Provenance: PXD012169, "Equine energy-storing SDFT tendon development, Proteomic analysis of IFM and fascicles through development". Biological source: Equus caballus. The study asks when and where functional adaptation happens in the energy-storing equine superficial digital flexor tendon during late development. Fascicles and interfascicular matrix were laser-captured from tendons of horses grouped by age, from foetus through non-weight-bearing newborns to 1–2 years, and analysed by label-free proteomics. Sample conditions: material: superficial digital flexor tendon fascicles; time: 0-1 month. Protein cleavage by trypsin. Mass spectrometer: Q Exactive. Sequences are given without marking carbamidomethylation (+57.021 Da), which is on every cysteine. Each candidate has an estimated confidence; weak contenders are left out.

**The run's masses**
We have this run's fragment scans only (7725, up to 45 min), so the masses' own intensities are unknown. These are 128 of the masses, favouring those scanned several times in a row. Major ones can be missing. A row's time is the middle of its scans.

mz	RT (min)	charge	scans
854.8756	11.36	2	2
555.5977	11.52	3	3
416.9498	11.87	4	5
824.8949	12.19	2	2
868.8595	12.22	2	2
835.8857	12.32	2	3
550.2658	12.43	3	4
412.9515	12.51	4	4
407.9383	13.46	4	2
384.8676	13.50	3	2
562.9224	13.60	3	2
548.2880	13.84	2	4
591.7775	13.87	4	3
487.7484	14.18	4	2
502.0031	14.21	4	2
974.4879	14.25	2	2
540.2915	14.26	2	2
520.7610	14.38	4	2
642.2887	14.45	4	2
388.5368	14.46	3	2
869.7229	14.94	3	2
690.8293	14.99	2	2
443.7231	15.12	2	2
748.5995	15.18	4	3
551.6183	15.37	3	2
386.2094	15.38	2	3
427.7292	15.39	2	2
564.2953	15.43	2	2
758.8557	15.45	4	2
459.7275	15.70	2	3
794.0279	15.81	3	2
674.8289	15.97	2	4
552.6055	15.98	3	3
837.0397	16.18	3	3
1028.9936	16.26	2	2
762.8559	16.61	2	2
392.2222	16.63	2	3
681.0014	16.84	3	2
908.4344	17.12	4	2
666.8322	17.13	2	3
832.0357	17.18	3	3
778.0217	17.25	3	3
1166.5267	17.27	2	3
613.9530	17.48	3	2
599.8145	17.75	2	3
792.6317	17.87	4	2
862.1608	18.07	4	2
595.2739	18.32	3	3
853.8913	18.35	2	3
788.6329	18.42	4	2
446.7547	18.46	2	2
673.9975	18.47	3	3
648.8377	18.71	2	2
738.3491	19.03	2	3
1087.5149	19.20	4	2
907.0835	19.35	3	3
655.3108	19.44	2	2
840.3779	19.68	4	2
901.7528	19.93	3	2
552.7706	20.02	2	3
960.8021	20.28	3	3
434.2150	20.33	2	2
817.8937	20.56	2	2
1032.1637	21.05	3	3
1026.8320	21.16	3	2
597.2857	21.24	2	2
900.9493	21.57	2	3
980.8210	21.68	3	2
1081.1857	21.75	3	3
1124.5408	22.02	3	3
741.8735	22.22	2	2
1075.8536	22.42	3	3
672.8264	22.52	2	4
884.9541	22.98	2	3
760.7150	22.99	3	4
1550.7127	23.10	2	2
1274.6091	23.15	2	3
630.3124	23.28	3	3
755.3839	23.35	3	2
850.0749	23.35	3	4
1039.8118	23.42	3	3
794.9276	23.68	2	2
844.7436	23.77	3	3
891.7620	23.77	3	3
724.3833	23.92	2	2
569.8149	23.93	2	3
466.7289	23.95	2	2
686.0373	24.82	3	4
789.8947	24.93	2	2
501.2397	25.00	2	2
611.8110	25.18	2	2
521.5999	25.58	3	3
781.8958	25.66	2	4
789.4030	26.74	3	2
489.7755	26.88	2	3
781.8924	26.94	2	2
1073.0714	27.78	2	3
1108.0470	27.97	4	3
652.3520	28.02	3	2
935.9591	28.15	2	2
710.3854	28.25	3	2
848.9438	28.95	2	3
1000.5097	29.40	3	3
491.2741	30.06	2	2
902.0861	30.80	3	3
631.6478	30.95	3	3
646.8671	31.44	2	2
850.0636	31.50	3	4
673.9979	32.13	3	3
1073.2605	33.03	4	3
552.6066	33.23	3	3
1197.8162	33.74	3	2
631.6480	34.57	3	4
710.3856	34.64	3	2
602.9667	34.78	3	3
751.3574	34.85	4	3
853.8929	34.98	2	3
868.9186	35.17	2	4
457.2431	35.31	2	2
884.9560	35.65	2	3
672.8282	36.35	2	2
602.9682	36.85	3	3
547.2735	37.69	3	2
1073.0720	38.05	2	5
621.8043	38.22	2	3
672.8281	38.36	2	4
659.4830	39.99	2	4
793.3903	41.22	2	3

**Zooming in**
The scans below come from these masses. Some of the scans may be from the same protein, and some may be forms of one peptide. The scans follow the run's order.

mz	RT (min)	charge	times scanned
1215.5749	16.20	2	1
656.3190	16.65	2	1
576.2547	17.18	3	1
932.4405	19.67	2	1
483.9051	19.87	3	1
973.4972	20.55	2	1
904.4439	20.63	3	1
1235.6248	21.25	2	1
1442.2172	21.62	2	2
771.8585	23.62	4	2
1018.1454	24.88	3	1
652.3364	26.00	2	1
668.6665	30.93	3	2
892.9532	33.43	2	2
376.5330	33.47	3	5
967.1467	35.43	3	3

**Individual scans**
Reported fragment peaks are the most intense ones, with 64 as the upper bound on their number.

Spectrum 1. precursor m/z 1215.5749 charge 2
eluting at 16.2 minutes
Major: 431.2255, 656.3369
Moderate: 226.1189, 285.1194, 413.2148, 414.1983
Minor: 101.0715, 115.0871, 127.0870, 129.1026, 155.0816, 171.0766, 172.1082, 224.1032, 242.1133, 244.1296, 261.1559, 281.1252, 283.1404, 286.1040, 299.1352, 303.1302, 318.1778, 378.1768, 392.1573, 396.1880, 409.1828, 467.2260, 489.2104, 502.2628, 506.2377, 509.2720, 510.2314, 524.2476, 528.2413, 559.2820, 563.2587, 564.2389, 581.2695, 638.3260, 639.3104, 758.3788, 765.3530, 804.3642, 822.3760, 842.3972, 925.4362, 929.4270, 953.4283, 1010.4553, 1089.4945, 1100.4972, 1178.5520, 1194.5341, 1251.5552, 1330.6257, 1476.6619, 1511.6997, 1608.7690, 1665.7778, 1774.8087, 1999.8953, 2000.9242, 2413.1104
Best candidate: GPSGPQGPSGPP[Oxidation]GP[Oxidation]KGNSGEPGAP[Oxidation]GNK
Chance of being right: 70%
From: Collagen type I alpha 1 chain (COL1A1, A0A9L0RB71), if the peptide is right
Marked peaks: 431.2255 = y4 | 656.3369 = y7 | 226.1189 = internal PQ | 413.2148 = y4-H2O | 285.1194 = internal P[Oxidation]GN | 414.1983 = y4-NH3 | 155.0816 = b2 | 129.1026 = y1-H2O | 127.0870 = a2 | 261.1559 = y2 | 396.1880 = b5 | 524.2476 = b6 | 1774.8087 = b20 | 283.1404 = internal GPQ | 502.2628 = y5 | 1100.4972 = y12 | 171.0766 = internal P[Oxidation]G | 299.1352 = b4 | 281.1252 = b4-H2O | 639.3104 = y7-NH3 | 2000.9242 = b23 iso1 | 509.2720 = internal PP[Oxidation]GP[Oxidation]K | 559.2820 = y6 | 242.1133 = b3 | 224.1032 = b3-H2O | 1608.7690 = y17 | 506.2377 = b6-H2O | 564.2389 = b7-NH3 | 822.3760 = b10 | 581.2695 = b7 | 1178.5520 = y26-NH3(2+) | 1665.7778 = y18 | 244.1296 = y2-NH3 | 1999.8953 = b23 | 318.1778 = y3 | 378.1768 = b5-H2O | 842.3972 = y9 | 1511.6997 = y16 | 1330.6257 = b15 | 1089.4945 = b13 | 510.2314 = internal PGAP[Oxidation]GN | 804.3642 = b10-H2O | 765.3530 = b9 | 925.4362 = y20(2+) | 929.4270 = y10 | 563.2587 = b7-H2O | 101.0715 = Q immonium | 467.2260 = internal PSGPQ

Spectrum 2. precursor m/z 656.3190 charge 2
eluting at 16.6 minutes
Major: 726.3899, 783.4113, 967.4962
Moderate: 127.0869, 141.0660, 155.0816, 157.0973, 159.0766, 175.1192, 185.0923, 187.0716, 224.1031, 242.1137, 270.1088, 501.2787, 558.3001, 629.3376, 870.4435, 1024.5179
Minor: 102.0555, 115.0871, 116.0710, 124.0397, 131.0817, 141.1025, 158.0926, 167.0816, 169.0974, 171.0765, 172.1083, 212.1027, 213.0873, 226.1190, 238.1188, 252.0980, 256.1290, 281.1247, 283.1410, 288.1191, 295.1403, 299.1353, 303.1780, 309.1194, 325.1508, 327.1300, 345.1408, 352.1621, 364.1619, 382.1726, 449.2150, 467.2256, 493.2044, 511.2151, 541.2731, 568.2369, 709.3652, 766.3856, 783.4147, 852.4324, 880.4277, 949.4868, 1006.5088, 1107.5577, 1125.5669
Best candidate: GETGPSGPAGPTGAR
Chance of being right: 99%
From: Collagen type I alpha 1 chain (COL1A1, A0A9L0RB71)
Marked peaks: 726.3899 = y8 | 783.4113 = y9 | 967.4962 = y11 | 870.4435 = y10 | 558.3001 = y6 | 187.0716 = b2 | 1024.5179 = y12 | 159.0766 = a2 | 501.2787 = y5 | 127.0869 = internal GP-CO | 155.0816 = internal GP | 224.1031 = internal GPS-H2O | 242.1137 = internal GPS | 629.3376 = y7 | 175.1192 = y1 | 157.0973 = internal PS-CO | 185.0923 = internal PS | 270.1088 = b3-H2O | 303.1780 = y3 | 299.1353 = internal GPSG | 327.1300 = b4-H2O | 852.4324 = y10-H2O | 1125.5669 = y13 | 167.0816 = internal PS-H2O | 102.0555 = E immonium | 541.2731 = y6-NH3 | 949.4868 = y11-H2O | 226.1190 = internal GPA | 288.1191 = b3 | 256.1290 = internal TGP | 766.3856 = y9-NH3 | 709.3652 = y8-NH3 | 238.1188 = internal TGP-H2O | 345.1408 = b4 | 568.2369 = b7-H2O | 158.0926 = y1-NH3 | 511.2151 = b6-H2O | 1107.5577 = y13-H2O | 169.0974 = internal PA | 1006.5088 = y12-H2O | 283.1410 = internal GPAG | 141.1025 = internal PA-CO | 467.2256 = internal PSGPAG

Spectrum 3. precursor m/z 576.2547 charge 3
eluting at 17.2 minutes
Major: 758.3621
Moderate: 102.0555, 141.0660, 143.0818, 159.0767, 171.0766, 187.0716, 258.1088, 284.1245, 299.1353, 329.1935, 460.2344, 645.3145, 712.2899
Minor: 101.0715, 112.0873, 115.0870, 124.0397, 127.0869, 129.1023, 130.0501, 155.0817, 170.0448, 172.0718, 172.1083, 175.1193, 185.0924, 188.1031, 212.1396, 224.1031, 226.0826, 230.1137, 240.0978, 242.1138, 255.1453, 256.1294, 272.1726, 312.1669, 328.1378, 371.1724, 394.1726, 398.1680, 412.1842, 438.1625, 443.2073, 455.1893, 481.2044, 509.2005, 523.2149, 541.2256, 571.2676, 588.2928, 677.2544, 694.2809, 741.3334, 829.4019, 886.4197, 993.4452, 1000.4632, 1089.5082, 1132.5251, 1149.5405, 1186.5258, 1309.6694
Best candidate: GEPGSP[Oxidation]GENGAP[Oxidation]GQMGPR
Chance of being right: 60%
Also possible: GEP[Oxidation]GSPGENGAP[Oxidation]GQMGPR 15%
From: Collagen type I alpha 1 chain (COL1A1, A0A9L0RB71), if the peptide is right
Marked peaks (first sequence): 758.3621 = y7 | 159.0767 = a2 | 171.0766 = internal P[Oxidation]G | 187.0716 = b2 | 645.3145 = y6 | 299.1353 = internal P[Oxidation]GQ | 102.0555 = E immonium | 329.1935 = y3 | 460.2344 = y4 | 258.1088 = internal GSP[Oxidation] | 284.1245 = b3 | 143.0818 = internal P[Oxidation]G-CO | 155.0817 = internal PG | 541.2256 = b6 | 101.0715 = Q immonium | 588.2928 = y5 | 175.1193 = y1 | 886.4197 = y9 | 312.1669 = y3-NH3 | 127.0869 = internal PG-CO | 741.3334 = y7-NH3 | 255.1453 = y2-NH3 | 172.0718 = internal NG | 1000.4632 = y10 | 240.0978 = internal GSP[Oxidation]-H2O | 412.1842 = internal PGSP[Oxidation]G | 371.1724 = y7-NH3(2+) | 829.4019 = y8 | 443.2073 = y4-NH3 | 224.1031 = internal PGS-H2O | 272.1726 = y2 | 523.2149 = b6-H2O | 256.1294 = a3 | 185.0924 = internal AP[Oxidation] | 571.2676 = y5-NH3 | 1186.5258 = y12 | 242.1138 = internal PGS | 112.0873 = R-NH3 immonium

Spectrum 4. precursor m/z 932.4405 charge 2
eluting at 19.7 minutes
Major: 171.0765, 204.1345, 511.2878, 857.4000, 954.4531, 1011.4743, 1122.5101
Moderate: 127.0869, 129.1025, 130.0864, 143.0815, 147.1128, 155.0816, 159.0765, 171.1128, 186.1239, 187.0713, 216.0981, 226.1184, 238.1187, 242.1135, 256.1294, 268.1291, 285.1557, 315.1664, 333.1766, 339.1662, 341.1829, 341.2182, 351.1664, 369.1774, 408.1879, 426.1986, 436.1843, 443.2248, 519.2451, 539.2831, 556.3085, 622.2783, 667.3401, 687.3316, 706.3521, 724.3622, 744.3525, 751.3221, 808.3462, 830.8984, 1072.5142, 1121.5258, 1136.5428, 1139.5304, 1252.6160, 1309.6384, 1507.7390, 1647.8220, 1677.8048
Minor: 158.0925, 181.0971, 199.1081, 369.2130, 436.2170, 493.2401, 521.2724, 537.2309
Best candidate: GEP[Oxidation]GPTGIQGPP[Oxidation]GPAGEEGK
Chance of being right: 70%
From: Collagen type I alpha 1 chain (COL1A1, A0A9L0RB71), if the peptide is right
Marked peaks: 954.4531 = y10 | 1011.4743 = y11 | 171.0765 = internal P[Oxidation]G | 204.1345 = y2 | 857.4000 = y9 | 1122.5101 = y12-NH3 | 426.1986 = internal P[Oxidation]GPTG | 687.3316 = y7 | 519.2451 = y5 | 1677.8048 = y18 | 539.2831 = internal P[Oxidation]GPTGI | 129.1025 = y1-H2O | 315.1664 = y3-H2O | 744.3525 = y8 | 268.1291 = internal P[Oxidation]GP | 155.0816 = internal GP | 127.0869 = internal GP-CO | 369.1774 = internal P[Oxidation]GPT | 187.0713 = b2 | 333.1766 = y3 | 256.1294 = internal GPT | 238.1187 = internal GPT-H2O | 159.0765 = a2 | 171.1128 = internal GI | 143.0815 = internal P[Oxidation]G-CO | 1139.5304 = y12 | 1309.6384 = y14 | 147.1128 = y1 | 1121.5258 = y12-H2O | 1507.7390 = y16 | 130.0864 = y1-NH3 | 186.1239 = y2-H2O | 1252.6160 = y13 | 226.1184 = internal GPA | 830.8984 = y18-NH3(2+) | 436.1843 = b5-H2O | 339.1662 = internal P[Oxidation]GPA | 369.2130 = internal PTGI | 537.2309 = b6-H2O | 493.2401 = internal PP[Oxidation]GPAG | 181.0971 = internal PT-H2O | 436.2170 = internal PP[Oxidation]GPA | 199.1081 = internal PT

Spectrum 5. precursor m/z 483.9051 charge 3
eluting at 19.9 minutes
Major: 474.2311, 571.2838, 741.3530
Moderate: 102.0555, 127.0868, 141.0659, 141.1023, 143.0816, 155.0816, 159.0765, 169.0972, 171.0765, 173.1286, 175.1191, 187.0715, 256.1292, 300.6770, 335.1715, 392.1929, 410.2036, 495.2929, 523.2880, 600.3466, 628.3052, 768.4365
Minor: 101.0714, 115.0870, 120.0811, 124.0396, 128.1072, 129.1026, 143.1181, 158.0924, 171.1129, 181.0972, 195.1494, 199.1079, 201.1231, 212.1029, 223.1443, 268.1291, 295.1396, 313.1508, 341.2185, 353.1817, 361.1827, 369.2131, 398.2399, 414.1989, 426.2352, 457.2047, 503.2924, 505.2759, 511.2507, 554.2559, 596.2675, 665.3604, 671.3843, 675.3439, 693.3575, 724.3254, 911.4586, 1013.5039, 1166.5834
Best candidate: GEPGPTGLP[Oxidation]GPP[Oxidation]GER
Chance of being right: 90%
From: Collagen type I alpha 1 chain (COL1A1, A0A9L0RB71)
Marked peaks: 741.3530 = y7 | 571.2838 = y5 | 474.2311 = y4 | 628.3052 = y6 | 159.0765 = a2 | 171.0765 = internal P[Oxidation]G | 143.0816 = internal P[Oxidation]G-CO | 155.0816 = internal PG | 175.1191 = y1 | 127.0868 = internal PG-CO | 187.0715 = b2 | 523.2880 = internal PGPTGL | 410.2036 = internal PGPTG | 102.0555 = E immonium | 256.1292 = a3 | 171.1129 = internal GL | 199.1079 = internal PT | 596.2675 = b7 | 181.0972 = y3(2+) | 353.1817 = internal PGPT | 457.2047 = y4-NH3 | 143.1181 = internal GL-CO | 313.1508 = internal GPTG | 361.1827 = y3 | 911.4586 = y9 | 268.1291 = internal P[Oxidation]GP | 554.2559 = y5-NH3 | 158.0924 = y1-NH3 | 1166.5834 = y12 | 724.3254 = y7-NH3 | 369.2131 = internal PTGL

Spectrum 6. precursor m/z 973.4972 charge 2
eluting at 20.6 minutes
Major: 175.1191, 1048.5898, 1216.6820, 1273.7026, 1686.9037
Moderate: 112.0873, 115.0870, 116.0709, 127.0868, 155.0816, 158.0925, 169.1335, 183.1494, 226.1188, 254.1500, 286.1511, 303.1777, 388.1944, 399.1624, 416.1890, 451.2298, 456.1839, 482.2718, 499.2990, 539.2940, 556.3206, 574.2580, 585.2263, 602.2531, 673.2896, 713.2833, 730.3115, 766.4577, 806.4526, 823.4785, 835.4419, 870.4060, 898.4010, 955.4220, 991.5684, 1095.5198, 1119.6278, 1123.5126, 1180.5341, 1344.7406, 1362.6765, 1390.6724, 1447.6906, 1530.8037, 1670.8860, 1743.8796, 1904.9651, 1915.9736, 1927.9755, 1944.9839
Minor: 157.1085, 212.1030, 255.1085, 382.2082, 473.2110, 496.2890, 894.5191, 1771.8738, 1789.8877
Best candidate: SGDRGEAGPAGPAGPIGPVGAR
Chance of being right: 99%
From: Collagen type I alpha 1 chain (COL1A1, A0A9L0RB71)
Marked peaks: 175.1191 = y1 | 1686.9037 = y19 | 1048.5898 = y12 | 1273.7026 = y15 | 1216.6820 = y14 | 1344.7406 = y16 | 416.1890 = b4 | 602.2531 = b6 | 1180.5341 = b14 | 991.5684 = y11 | 556.3206 = y6 | 539.2940 = y6-NH3 | 155.0816 = internal GP | 1530.8037 = y18 | 1362.6765 = a16 | 955.4220 = b11 | 823.4785 = y9 | 766.4577 = y8 | 112.0873 = R-NH3 immonium | 499.2990 = y5 | 303.1777 = y3 | 286.1511 = y3-NH3 | 1447.6906 = b17 | 158.0925 = y1-NH3 | 898.4010 = b10 | 673.2896 = b7 | 730.3115 = b8 | 1390.6724 = b16 | 127.0868 = internal GP-CO | 574.2580 = a6 | 226.1188 = internal AGP | 1123.5126 = b13 | 1095.5198 = a13 | 482.2718 = y5-NH3 | 399.1624 = b4-NH3 | 254.1500 = internal GPV | 870.4060 = a10 | 1743.8796 = a21 | 585.2263 = b6-NH3 | 835.4419 = y19-NH3(2+) | 1119.6278 = y13 | 388.1944 = a4 | 451.2298 = internal PAGPAG | 456.1839 = b5-NH3 | 806.4526 = y9-NH3 | 713.2833 = b8-NH3 | 894.5191 = y10 | 473.2110 = b5 | 496.2890 = y11(2+) | 157.1085 = y1-H2O | 1771.8738 = b21

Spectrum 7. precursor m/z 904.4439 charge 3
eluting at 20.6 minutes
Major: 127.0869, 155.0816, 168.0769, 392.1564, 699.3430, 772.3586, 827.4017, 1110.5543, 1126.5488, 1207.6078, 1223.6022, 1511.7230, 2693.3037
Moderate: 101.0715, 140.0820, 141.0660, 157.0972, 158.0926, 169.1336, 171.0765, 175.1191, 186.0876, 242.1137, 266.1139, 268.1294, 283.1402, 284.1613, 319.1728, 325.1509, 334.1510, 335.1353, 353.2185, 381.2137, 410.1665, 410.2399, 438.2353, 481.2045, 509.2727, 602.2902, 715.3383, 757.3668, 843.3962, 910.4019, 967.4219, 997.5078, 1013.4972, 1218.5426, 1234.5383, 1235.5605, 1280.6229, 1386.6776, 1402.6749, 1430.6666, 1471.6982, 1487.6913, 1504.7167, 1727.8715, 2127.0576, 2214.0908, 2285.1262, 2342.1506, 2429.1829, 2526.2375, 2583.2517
Best candidate: QGPSGASGERGPPGPVGPP[Oxidation]GLAGP[Oxidation]PGESGR
Chance of being right: 20%
Also possible: QGPSGASGERGPP[Oxidation]GPVGPPGLAGP[Oxidation]PGESGR 15%; QGPSGASGERGPPGPVGPP[Oxidation]GLAGPP[Oxidation]GESGR 15%; QGPSGASGERGPP[Oxidation]GPVGPPGLAGPP[Oxidation]GESGR 10%
From: Collagen type I alpha 1 chain (COL1A1, A0A9L0RB71), if the peptide is right
Marked peaks (first sequence): 1223.6022 = y13 | 127.0869 = internal GP-CO | 1126.5488 = y12 | 168.0769 = b2-H2O | 155.0816 = internal GP | 772.3586 = y8 | 2526.2375 = y28 | 2214.0908 = y24 | 319.1728 = y3 | 843.3962 = y9 | 715.3383 = y7 | 2342.1506 = y26 | 1280.6229 = y14 | 268.1294 = internal GPP[Oxidation] | 157.0972 = internal VG | 325.1509 = internal GPP[Oxidation]G | 2429.1829 = y27 | 171.0765 = internal P[Oxidation]G | 602.2902 = y6 | 410.1665 = b5-NH3 | 1471.6982 = b17-NH3 | 2127.0576 = y23 | 186.0876 = b2 | 158.0926 = a2 | 509.2727 = internal PP[Oxidation]GLAG | 266.1139 = b3-NH3 | 175.1191 = y1 | 967.4219 = b11-NH3 | 2285.1262 = y25 | 381.2137 = internal PP[Oxidation]GL | 242.1137 = internal GPS | 481.2045 = b6-NH3 | 1727.8715 = y19 | 283.1402 = b3 | 1218.5426 = b14-NH3 | 284.1613 = internal P[Oxidation]GL | 910.4019 = b10-NH3 | 101.0715 = a1 | 2583.2517 = y29 | 1013.4972 = y11

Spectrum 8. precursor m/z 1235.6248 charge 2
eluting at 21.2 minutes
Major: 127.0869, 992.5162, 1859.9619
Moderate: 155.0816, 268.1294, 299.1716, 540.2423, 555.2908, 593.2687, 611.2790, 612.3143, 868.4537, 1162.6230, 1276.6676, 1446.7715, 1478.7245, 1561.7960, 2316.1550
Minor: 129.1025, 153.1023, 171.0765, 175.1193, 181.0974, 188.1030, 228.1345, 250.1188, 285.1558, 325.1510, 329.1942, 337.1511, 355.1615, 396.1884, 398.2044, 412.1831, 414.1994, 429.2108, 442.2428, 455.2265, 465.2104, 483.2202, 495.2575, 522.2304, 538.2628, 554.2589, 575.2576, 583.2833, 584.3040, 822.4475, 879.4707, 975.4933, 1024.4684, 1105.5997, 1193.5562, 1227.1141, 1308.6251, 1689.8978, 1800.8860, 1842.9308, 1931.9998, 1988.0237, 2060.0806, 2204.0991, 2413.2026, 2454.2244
Best candidate: GPP[Oxidation]GSAGAP[Oxidation]GKDGLNGLP[Oxidation]GPIGP[Oxidation]P[Oxidation]GPR
Chance of being right: 70%
From: Collagen type I alpha 1 chain (COL1A1, A0A9L0RB71), if the peptide is right
Marked peaks: 992.5162 = y10 | 127.0869 = a2 | 1859.9619 = y19 | 155.0816 = b2 | 1446.7715 = y15 | 612.3143 = y6 | 611.2790 = b8 | 593.2687 = b8-H2O | 1162.6230 = y12 | 268.1294 = b3 | 1276.6676 = y13 | 1561.7960 = y16 | 299.1716 = internal P[Oxidation]GK | 555.2908 = y5 | 1478.7245 = b17 | 2316.1550 = y25 | 540.2423 = b7 | 171.0765 = internal P[Oxidation]G | 1227.1141 = prec-NH3(2+) | 250.1188 = b3-H2O | 1024.4684 = b12 | 822.4475 = y8 | 285.1558 = internal GLN | 483.2202 = b6 | 325.1510 = b4 | 975.4933 = y10-NH3 | 584.3040 = internal P[Oxidation]GKDGL | 1105.5997 = y11 | 583.2833 = a8 | 355.1615 = internal PP[Oxidation]GS | 522.2304 = b7-H2O | 2413.2026 = y26 | 538.2628 = y5-NH3 | 414.1994 = internal P[Oxidation]GKD | 879.4707 = y9 | 228.1345 = internal LN | 465.2104 = b6-H2O | 1988.0237 = y21 | 1842.9308 = y19-NH3 | 412.1831 = b5 | 175.1193 = y1 | 398.2044 = internal NGLP[Oxidation] | 1308.6251 = b15 | 455.2265 = a6 | 1689.8978 = y17 | 442.2428 = y4 | 329.1942 = y3

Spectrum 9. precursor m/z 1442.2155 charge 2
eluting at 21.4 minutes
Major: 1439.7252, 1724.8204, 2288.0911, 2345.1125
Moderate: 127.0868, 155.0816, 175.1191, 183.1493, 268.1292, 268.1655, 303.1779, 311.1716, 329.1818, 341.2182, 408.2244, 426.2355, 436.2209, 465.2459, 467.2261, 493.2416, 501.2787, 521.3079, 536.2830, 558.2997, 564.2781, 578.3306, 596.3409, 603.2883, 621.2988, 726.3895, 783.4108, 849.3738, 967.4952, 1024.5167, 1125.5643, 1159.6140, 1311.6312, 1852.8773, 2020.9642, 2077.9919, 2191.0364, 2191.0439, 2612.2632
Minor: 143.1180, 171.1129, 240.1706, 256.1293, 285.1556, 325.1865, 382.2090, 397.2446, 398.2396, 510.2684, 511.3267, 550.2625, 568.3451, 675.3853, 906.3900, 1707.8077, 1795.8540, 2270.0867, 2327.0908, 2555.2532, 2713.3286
Relative to scan 2, the neutral mass is about 1571.79 Da heavier. Shared peaks include that scan's y3, y5, y6, y8, y9, y11, y12 and y13.
Best candidate: GLTGPIGPP[Oxidation]GPAGAP[Oxidation]GDKGETGPSGPAGPTGAR
Chance of being right: 75%
From: Collagen type I alpha 1 chain (COL1A1, A0A9L0RB71), if the peptide is right
Marked peaks: 2288.0911 = y26 | 1724.8204 = y19 | 2345.1125 = y27 | 1439.7252 = y16 | 558.2997 = y6 | 127.0868 = internal GP-CO | 175.1191 = y1 | 1024.5167 = y12 | 1125.5643 = y13 | 1311.6312 = y15 | 155.0816 = internal GP | 311.1716 = b4-H2O | 783.4108 = y9 | 408.2244 = b5-H2O | 2077.9919 = y24 | 726.3895 = y8 | 967.4952 = y11 | 2020.9642 = y23 | 501.2787 = y5 | 2191.0364 = y25 | 268.1655 = internal GPI | 1852.8773 = y21 | 493.2416 = internal PP[Oxidation]GPAG | 436.2209 = internal PP[Oxidation]GPA | 2612.2632 = y30 | 578.3306 = b7-H2O | 596.3409 = b7 | 329.1818 = b4 | 268.1292 = internal GPP[Oxidation] | 1159.6140 = b14 | 303.1779 = y3 | 521.3079 = b6-H2O | 426.2355 = b5 | 467.2261 = internal P[Oxidation]GPAGA | 2555.2532 = y29 | 568.3451 = a7 | 325.1865 = internal GPIG | 398.2396 = a5 | 256.1293 = internal TGP | 143.1180 = a2 | 1707.8077 = y19-NH3 | 2270.0867 = y26-H2O | 675.3853 = b8-H2O | 171.1129 = b2 | 2327.0908 = y27-H2O | 2713.3286 = y31 | 1795.8540 = y20

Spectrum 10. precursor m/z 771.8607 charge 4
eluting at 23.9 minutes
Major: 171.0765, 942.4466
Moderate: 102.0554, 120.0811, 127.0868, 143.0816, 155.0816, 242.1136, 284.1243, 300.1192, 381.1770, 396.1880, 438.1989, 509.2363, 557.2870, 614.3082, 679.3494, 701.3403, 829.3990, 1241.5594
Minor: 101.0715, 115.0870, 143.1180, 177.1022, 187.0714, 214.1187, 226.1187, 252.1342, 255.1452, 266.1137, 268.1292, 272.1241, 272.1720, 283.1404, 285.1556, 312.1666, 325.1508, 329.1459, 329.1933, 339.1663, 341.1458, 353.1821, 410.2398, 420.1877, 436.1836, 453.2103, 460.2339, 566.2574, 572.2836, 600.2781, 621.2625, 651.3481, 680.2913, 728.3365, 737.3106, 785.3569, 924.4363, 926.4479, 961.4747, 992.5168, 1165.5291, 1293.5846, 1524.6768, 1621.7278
Best candidate: GLP[Oxidation]GPP[Oxidation]GAP[Oxidation]GPQGFQGPPGEP[Oxidation]GEP[Oxidation]GASGPMGPR
Chance of being right: 25%
From: Collagen type I alpha 1 chain (COL1A1, A0A9L0RB71), if the peptide is right
Marked peaks: 942.4466 = y10 | 300.1192 = internal GEP[Oxidation] | 509.2363 = internal P[Oxidation]GPP[Oxidation]GA | 701.3403 = y7 | 381.1770 = internal P[Oxidation]GPP[Oxidation] | 614.3082 = y6 | 829.3990 = y9 | 557.2870 = y5 | 1241.5594 = y13 | 120.0811 = F immonium | 438.1989 = internal P[Oxidation]GPP[Oxidation]G | 242.1136 = internal P[Oxidation]GA | 396.1880 = internal P[Oxidation]GPQ | 284.1243 = internal PGE | 102.0554 = E immonium | 329.1933 = y3 | 339.1663 = internal PP[Oxidation]GA | 143.1180 = a2 | 1621.7278 = y17 | 268.1292 = internal P[Oxidation]GP | 600.2781 = internal P[Oxidation]GPQGF | 325.1508 = internal GPP[Oxidation]G | 252.1342 = internal GPP | 453.2103 = internal P[Oxidation]GPQG | 312.1666 = y3-NH3 | 1524.6768 = y16 | 101.0715 = Q immonium | 329.1459 = internal P[Oxidation]GAS | 266.1137 = internal PGE-H2O | 924.4363 = y10-H2O | 272.1720 = y2 | 255.1452 = y2-NH3 | 283.1404 = internal GPQ | 460.2339 = y4

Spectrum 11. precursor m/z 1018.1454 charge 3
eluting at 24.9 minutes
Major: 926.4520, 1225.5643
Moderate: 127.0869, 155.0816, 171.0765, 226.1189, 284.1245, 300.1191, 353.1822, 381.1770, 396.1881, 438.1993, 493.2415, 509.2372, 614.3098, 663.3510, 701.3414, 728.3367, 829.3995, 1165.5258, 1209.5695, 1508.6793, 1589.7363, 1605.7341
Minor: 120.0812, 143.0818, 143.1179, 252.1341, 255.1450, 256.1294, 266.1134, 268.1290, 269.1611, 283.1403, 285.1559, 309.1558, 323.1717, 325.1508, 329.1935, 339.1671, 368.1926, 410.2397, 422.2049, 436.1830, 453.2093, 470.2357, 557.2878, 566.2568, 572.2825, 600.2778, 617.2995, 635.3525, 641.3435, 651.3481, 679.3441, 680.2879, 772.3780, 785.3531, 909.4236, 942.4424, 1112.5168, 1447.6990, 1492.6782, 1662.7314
Best candidate: GLP[Oxidation]GPPGAP[Oxidation]GPQGFQGPPGEP[Oxidation]GEPGASGPMGPR
Chance of being right: 15%
Also possible: GLP[Oxidation]GPP[Oxidation]GAPGPQGFQGPP[Oxidation]GEPGEPGASGPMGPR 5%; GLP[Oxidation]GPP[Oxidation]GAPGPQGFQGPPGEP[Oxidation]GEPGASGPMGPR 5%
From: Collagen type I alpha 1 chain (COL1A1, A0A9L0RB71), if the peptide is right
Marked peaks (first sequence): 926.4520 = y10 | 1225.5643 = y13 | 381.1770 = internal PPGE | 284.1245 = internal PGE | 493.2415 = internal P[Oxidation]GPPGA | 1605.7341 = y17 | 396.1881 = internal P[Oxidation]GPQ | 300.1191 = internal GEP[Oxidation] | 663.3510 = b8 | 701.3414 = y7 | 1508.6793 = y16 | 614.3098 = y6 | 226.1189 = internal PGA | 829.3995 = y9 | 120.0812 = F immonium | 252.1341 = internal GPP | 635.3525 = a8 | 600.2778 = internal P[Oxidation]GPQGF | 323.1717 = b4-H2O | 422.2049 = internal P[Oxidation]GPPG | 329.1935 = y3 | 268.1290 = internal P[Oxidation]GP | 772.3780 = y8 | 309.1558 = internal GPPG | 557.2878 = y5 | 283.1403 = internal GPQ | 339.1671 = internal PGAP[Oxidation] | 143.1179 = a2 | 909.4236 = y10-NH3 | 453.2093 = internal P[Oxidation]GPQG | 266.1134 = internal PGE-H2O | 1112.5168 = y12 | 1447.6990 = b16 | 255.1450 = y2-NH3

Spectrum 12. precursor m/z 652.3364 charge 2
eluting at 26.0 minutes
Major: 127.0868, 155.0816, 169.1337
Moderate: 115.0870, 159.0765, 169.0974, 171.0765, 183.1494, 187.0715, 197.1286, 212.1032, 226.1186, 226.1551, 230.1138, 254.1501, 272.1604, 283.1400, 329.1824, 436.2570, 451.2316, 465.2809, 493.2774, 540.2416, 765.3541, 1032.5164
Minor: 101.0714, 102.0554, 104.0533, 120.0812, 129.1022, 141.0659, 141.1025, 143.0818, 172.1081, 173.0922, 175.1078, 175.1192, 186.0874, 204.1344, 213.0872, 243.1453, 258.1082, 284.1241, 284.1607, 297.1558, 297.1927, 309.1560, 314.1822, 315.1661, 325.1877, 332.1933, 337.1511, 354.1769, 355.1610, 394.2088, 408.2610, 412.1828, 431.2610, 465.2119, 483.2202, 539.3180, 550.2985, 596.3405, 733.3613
Best candidate: GEAGPAGPAGPIGPVG
Chance of being right: 99%
From: Collagen type I alpha 1 chain (COL1A1, A0A9L0RB71)
Marked peaks: 272.1604 = y3 | 254.1501 = y3-H2O | 226.1186 = internal AGP | 329.1824 = y4 | 187.0715 = b2 | 765.3541 = b10 | 283.1400 = internal GPAG | 493.2774 = internal PAGPIG | 159.0765 = a2 | 436.2570 = internal PAGPI | 540.2416 = b7 | 451.2316 = internal PAGPAG | 1032.5164 = b13 | 230.1138 = a3 | 596.3405 = y7 | 465.2119 = b6-H2O | 539.3180 = y6 | 325.1877 = internal GPIG | 483.2202 = b6 | 297.1558 = internal AGPA | 258.1082 = b3 | 394.2088 = internal PAGPA | 355.1610 = internal EAGP | 175.1078 = y2 | 412.1828 = b5 | 102.0554 = E immonium

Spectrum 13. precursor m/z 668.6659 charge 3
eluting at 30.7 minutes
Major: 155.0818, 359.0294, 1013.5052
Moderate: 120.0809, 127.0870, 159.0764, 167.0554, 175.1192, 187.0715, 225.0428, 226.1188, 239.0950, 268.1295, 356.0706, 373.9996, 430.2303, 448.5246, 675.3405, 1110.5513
Best candidate: GEPGPTGIQGPP[Oxidation]GPAGEEGKR
Chance of being right: 35%
From: Collagen type I alpha 1 chain (COL1A1, A0A9L0RB71), if the peptide is right
Marked peaks: 1013.5052 = y10 | 159.0764 = a2 | 226.1188 = internal GPA | 187.0715 = b2 | 175.1192 = y1 | 675.3405 = y6 | 268.1295 = internal GPP[Oxidation] | 1110.5513 = y11

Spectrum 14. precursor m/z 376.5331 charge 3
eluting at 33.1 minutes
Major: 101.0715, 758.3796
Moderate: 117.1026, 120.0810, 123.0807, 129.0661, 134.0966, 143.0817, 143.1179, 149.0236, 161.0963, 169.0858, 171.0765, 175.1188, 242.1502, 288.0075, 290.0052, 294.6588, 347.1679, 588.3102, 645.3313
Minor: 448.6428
Best candidate: GAAGLP[Oxidation]GP[Oxidation]KGDR
Chance of being right: 75%
From: Collagen type I alpha 1 chain (COL1A1, A0A9L0RB71), if the peptide is right
Marked peaks: 758.3796 = y7 | 101.0715 = a2 | 129.0661 = b2 | 175.1188 = y1 | 294.6588 = y5(2+) | 171.0765 = internal P[Oxidation]G | 347.1679 = y3 | 588.3102 = y5 | 143.0817 = internal AA | 645.3313 = y6 | 242.1502 = internal P[Oxidation]K

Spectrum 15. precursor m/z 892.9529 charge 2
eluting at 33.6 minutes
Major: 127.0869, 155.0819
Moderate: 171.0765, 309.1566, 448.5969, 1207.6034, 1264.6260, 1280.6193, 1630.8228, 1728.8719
Best candidate: GPP[Oxidation]GPVGPP[Oxidation]GLAGPPGESGR
Chance of being right: 10%
Also possible: GPP[Oxidation]GPVGPPGLAGPP[Oxidation]GESGR 10%; GPPGP[Oxidation]VGPP[Oxidation]GLAGPPGESGR 5%; GPPGP[Oxidation]VGPPGLAGPP[Oxidation]GESGR 5%
From: Collagen type I alpha 1 chain (COL1A1, A0A9L0RB71), if the peptide is right
Marked peaks (first sequence): 127.0869 = a2 | 155.0819 = b2 | 1630.8228 = y18 | 1207.6034 = y13 | 171.0765 = internal P[Oxidation]G | 1264.6260 = y14 | 309.1566 = internal GPPG

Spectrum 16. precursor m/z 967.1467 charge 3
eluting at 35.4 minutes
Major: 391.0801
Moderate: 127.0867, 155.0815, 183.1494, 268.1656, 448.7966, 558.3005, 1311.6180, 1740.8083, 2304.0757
Best candidate: GLTGPIGP[Oxidation]P[Oxidation]GPAGAP[Oxidation]GDKGETGPSGPAGPTGAR
Chance of being right: 10%
Also possible: GLTGPIGPP[Oxidation]GP[Oxidation]AGAP[Oxidation]GDKGETGPSGPAGPTGAR 10%; GLTGP[Oxidation]IGPP[Oxidation]GPAGAP[Oxidation]GDKGETGPSGPAGPTGAR 10%
From: Collagen type I alpha 1 chain (COL1A1, A0A9L0RB71), if the peptide is right
Marked peaks (first sequence): 2304.0757 = y26 | 558.3005 = y6 | 1311.6180 = y15 | 268.1656 = internal GPI

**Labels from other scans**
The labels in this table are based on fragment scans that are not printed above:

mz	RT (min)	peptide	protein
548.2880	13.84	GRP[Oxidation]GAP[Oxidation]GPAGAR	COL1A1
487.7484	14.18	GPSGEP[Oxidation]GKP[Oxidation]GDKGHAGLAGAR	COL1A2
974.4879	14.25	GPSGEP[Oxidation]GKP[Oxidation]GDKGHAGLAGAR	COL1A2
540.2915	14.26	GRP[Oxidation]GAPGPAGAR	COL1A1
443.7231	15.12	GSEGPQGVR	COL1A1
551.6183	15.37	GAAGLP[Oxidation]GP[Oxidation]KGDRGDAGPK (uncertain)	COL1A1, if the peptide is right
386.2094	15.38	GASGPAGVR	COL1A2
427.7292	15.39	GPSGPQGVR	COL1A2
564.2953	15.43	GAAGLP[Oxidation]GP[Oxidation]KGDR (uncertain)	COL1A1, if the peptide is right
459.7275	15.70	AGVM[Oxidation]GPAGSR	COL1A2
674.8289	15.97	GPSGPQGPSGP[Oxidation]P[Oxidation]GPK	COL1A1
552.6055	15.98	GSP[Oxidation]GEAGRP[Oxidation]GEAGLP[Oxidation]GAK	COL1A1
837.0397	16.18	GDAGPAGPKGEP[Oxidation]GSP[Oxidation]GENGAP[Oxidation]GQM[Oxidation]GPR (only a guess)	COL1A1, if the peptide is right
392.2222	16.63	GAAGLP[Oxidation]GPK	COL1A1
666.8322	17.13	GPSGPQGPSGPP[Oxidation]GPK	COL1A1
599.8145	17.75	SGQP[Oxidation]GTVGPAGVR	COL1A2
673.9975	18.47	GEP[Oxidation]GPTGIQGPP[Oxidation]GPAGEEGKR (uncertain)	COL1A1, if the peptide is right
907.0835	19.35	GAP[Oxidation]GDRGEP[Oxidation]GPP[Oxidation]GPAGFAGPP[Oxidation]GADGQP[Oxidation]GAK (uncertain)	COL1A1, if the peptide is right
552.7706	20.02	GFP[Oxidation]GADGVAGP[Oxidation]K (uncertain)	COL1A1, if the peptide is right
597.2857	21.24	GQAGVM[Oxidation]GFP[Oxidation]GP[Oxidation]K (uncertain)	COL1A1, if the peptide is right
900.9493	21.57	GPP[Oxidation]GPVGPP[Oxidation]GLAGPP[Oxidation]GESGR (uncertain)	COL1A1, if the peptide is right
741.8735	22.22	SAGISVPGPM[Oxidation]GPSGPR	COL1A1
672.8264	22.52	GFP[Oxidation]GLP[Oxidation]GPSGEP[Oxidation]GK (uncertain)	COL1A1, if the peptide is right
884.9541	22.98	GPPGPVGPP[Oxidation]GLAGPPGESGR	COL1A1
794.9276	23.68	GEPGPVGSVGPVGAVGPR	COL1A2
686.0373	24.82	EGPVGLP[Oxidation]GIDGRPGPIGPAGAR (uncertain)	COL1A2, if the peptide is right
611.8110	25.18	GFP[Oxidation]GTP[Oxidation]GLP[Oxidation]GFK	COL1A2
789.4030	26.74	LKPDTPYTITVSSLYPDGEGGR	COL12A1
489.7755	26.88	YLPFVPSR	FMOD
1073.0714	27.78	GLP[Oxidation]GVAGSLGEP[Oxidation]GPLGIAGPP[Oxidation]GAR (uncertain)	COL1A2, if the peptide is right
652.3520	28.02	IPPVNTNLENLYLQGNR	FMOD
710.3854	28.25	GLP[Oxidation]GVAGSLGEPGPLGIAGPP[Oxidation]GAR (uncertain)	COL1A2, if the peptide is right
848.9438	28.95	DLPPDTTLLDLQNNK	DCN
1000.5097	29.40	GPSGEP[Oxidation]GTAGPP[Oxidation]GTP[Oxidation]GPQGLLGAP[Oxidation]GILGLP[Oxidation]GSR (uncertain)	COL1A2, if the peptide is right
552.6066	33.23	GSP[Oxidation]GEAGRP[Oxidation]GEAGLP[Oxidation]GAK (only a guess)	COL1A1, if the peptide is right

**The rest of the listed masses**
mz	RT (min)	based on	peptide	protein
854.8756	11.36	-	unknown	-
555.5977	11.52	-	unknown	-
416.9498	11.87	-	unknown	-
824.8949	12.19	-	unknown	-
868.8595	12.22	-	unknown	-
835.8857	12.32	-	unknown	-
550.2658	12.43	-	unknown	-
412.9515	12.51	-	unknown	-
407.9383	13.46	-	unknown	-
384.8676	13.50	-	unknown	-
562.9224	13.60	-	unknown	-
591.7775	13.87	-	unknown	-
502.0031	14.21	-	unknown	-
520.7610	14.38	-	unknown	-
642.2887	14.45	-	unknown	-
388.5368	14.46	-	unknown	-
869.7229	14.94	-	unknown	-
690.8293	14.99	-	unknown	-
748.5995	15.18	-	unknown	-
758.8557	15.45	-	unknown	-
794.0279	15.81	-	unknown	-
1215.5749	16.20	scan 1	GPSGPQGPSGPP[Oxidation]GP[Oxidation]KGNSGEPGAP[Oxidation]GNK (uncertain)	COL1A1, if the peptide is right
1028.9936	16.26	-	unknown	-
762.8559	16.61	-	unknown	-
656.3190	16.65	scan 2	GETGPSGPAGPTGAR	COL1A1
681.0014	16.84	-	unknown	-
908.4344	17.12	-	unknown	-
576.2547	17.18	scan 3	GEPGSP[Oxidation]GENGAP[Oxidation]GQMGPR (uncertain)	COL1A1, if the peptide is right
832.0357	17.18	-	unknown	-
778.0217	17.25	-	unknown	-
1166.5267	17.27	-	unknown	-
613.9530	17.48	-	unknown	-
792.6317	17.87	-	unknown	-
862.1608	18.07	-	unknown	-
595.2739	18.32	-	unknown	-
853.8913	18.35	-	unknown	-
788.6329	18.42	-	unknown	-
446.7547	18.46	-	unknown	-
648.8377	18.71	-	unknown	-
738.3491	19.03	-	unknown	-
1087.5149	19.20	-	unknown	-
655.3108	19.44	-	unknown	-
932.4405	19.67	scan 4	GEP[Oxidation]GPTGIQGPP[Oxidation]GPAGEEGK (uncertain)	COL1A1, if the peptide is right
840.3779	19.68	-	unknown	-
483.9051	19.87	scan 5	GEPGPTGLP[Oxidation]GPP[Oxidation]GER	COL1A1
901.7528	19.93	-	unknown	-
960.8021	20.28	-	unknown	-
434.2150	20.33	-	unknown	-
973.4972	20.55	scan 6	SGDRGEAGPAGPAGPIGPVGAR	COL1A1
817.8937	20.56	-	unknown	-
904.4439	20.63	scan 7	QGPSGASGERGPPGPVGPP[Oxidation]GLAGP[Oxidation]PGESGR (only a guess)	COL1A1, if the peptide is right
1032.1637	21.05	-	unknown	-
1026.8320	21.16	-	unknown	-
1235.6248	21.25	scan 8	GPP[Oxidation]GSAGAP[Oxidation]GKDGLNGLP[Oxidation]GPIGP[Oxidation]P[Oxidation]GPR (uncertain)	COL1A1, if the peptide is right
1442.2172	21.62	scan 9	GLTGPIGPP[Oxidation]GPAGAP[Oxidation]GDKGETGPSGPAGPTGAR (uncertain)	COL1A1, if the peptide is right
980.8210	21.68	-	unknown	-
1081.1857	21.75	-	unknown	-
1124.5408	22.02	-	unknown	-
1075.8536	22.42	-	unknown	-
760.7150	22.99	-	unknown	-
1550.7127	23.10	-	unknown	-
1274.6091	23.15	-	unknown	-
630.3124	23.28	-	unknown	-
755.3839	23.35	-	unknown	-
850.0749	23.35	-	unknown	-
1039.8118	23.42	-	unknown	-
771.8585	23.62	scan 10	GLP[Oxidation]GPP[Oxidation]GAP[Oxidation]GPQGFQGPPGEP[Oxidation]GEP[Oxidation]GASGPMGPR (only a guess)	COL1A1, if the peptide is right
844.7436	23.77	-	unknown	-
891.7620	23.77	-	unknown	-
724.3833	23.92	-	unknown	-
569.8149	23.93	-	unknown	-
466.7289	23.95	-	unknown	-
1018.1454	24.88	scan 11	GLP[Oxidation]GPPGAP[Oxidation]GPQGFQGPPGEP[Oxidation]GEPGASGPMGPR (only a guess)	COL1A1, if the peptide is right
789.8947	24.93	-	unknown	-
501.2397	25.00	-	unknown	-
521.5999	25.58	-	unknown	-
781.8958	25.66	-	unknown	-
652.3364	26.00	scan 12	GEAGPAGPAGPIGPVG	COL1A1
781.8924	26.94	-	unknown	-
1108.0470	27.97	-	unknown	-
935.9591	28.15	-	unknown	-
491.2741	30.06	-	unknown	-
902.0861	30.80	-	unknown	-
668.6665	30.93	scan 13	GEPGPTGIQGPP[Oxidation]GPAGEEGKR (only a guess)	COL1A1, if the peptide is right
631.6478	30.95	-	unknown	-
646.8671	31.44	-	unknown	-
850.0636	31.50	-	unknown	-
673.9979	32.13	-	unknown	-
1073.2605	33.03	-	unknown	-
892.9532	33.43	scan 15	GPP[Oxidation]GPVGPP[Oxidation]GLAGPPGESGR (only a guess)	COL1A1, if the peptide is right
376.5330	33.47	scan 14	GAAGLP[Oxidation]GP[Oxidation]KGDR (uncertain)	COL1A1, if the peptide is right
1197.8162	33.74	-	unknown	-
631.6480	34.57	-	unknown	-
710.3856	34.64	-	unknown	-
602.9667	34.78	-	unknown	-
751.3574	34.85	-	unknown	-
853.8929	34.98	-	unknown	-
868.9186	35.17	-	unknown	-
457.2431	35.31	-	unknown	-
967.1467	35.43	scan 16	GLTGPIGP[Oxidation]P[Oxidation]GPAGAP[Oxidation]GDKGETGPSGPAGPTGAR (only a guess)	COL1A1, if the peptide is right
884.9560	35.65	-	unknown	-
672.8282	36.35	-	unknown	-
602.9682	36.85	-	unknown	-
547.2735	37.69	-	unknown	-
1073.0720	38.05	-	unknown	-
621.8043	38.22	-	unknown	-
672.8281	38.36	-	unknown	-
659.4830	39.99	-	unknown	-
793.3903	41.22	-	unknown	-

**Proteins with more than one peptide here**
- Scans 2, 5, 6 and 12: 4 peptides of Collagen type I alpha 1 chain (COL1A1, A0A9L0RB71). These scans cover residues 464-478, 773-787 and 1054-1075 of its 1455 residues. Scans 1, 3, 4, 7, 8, 9, 10, 11, 13, 14, 15 and 16 may belong here too.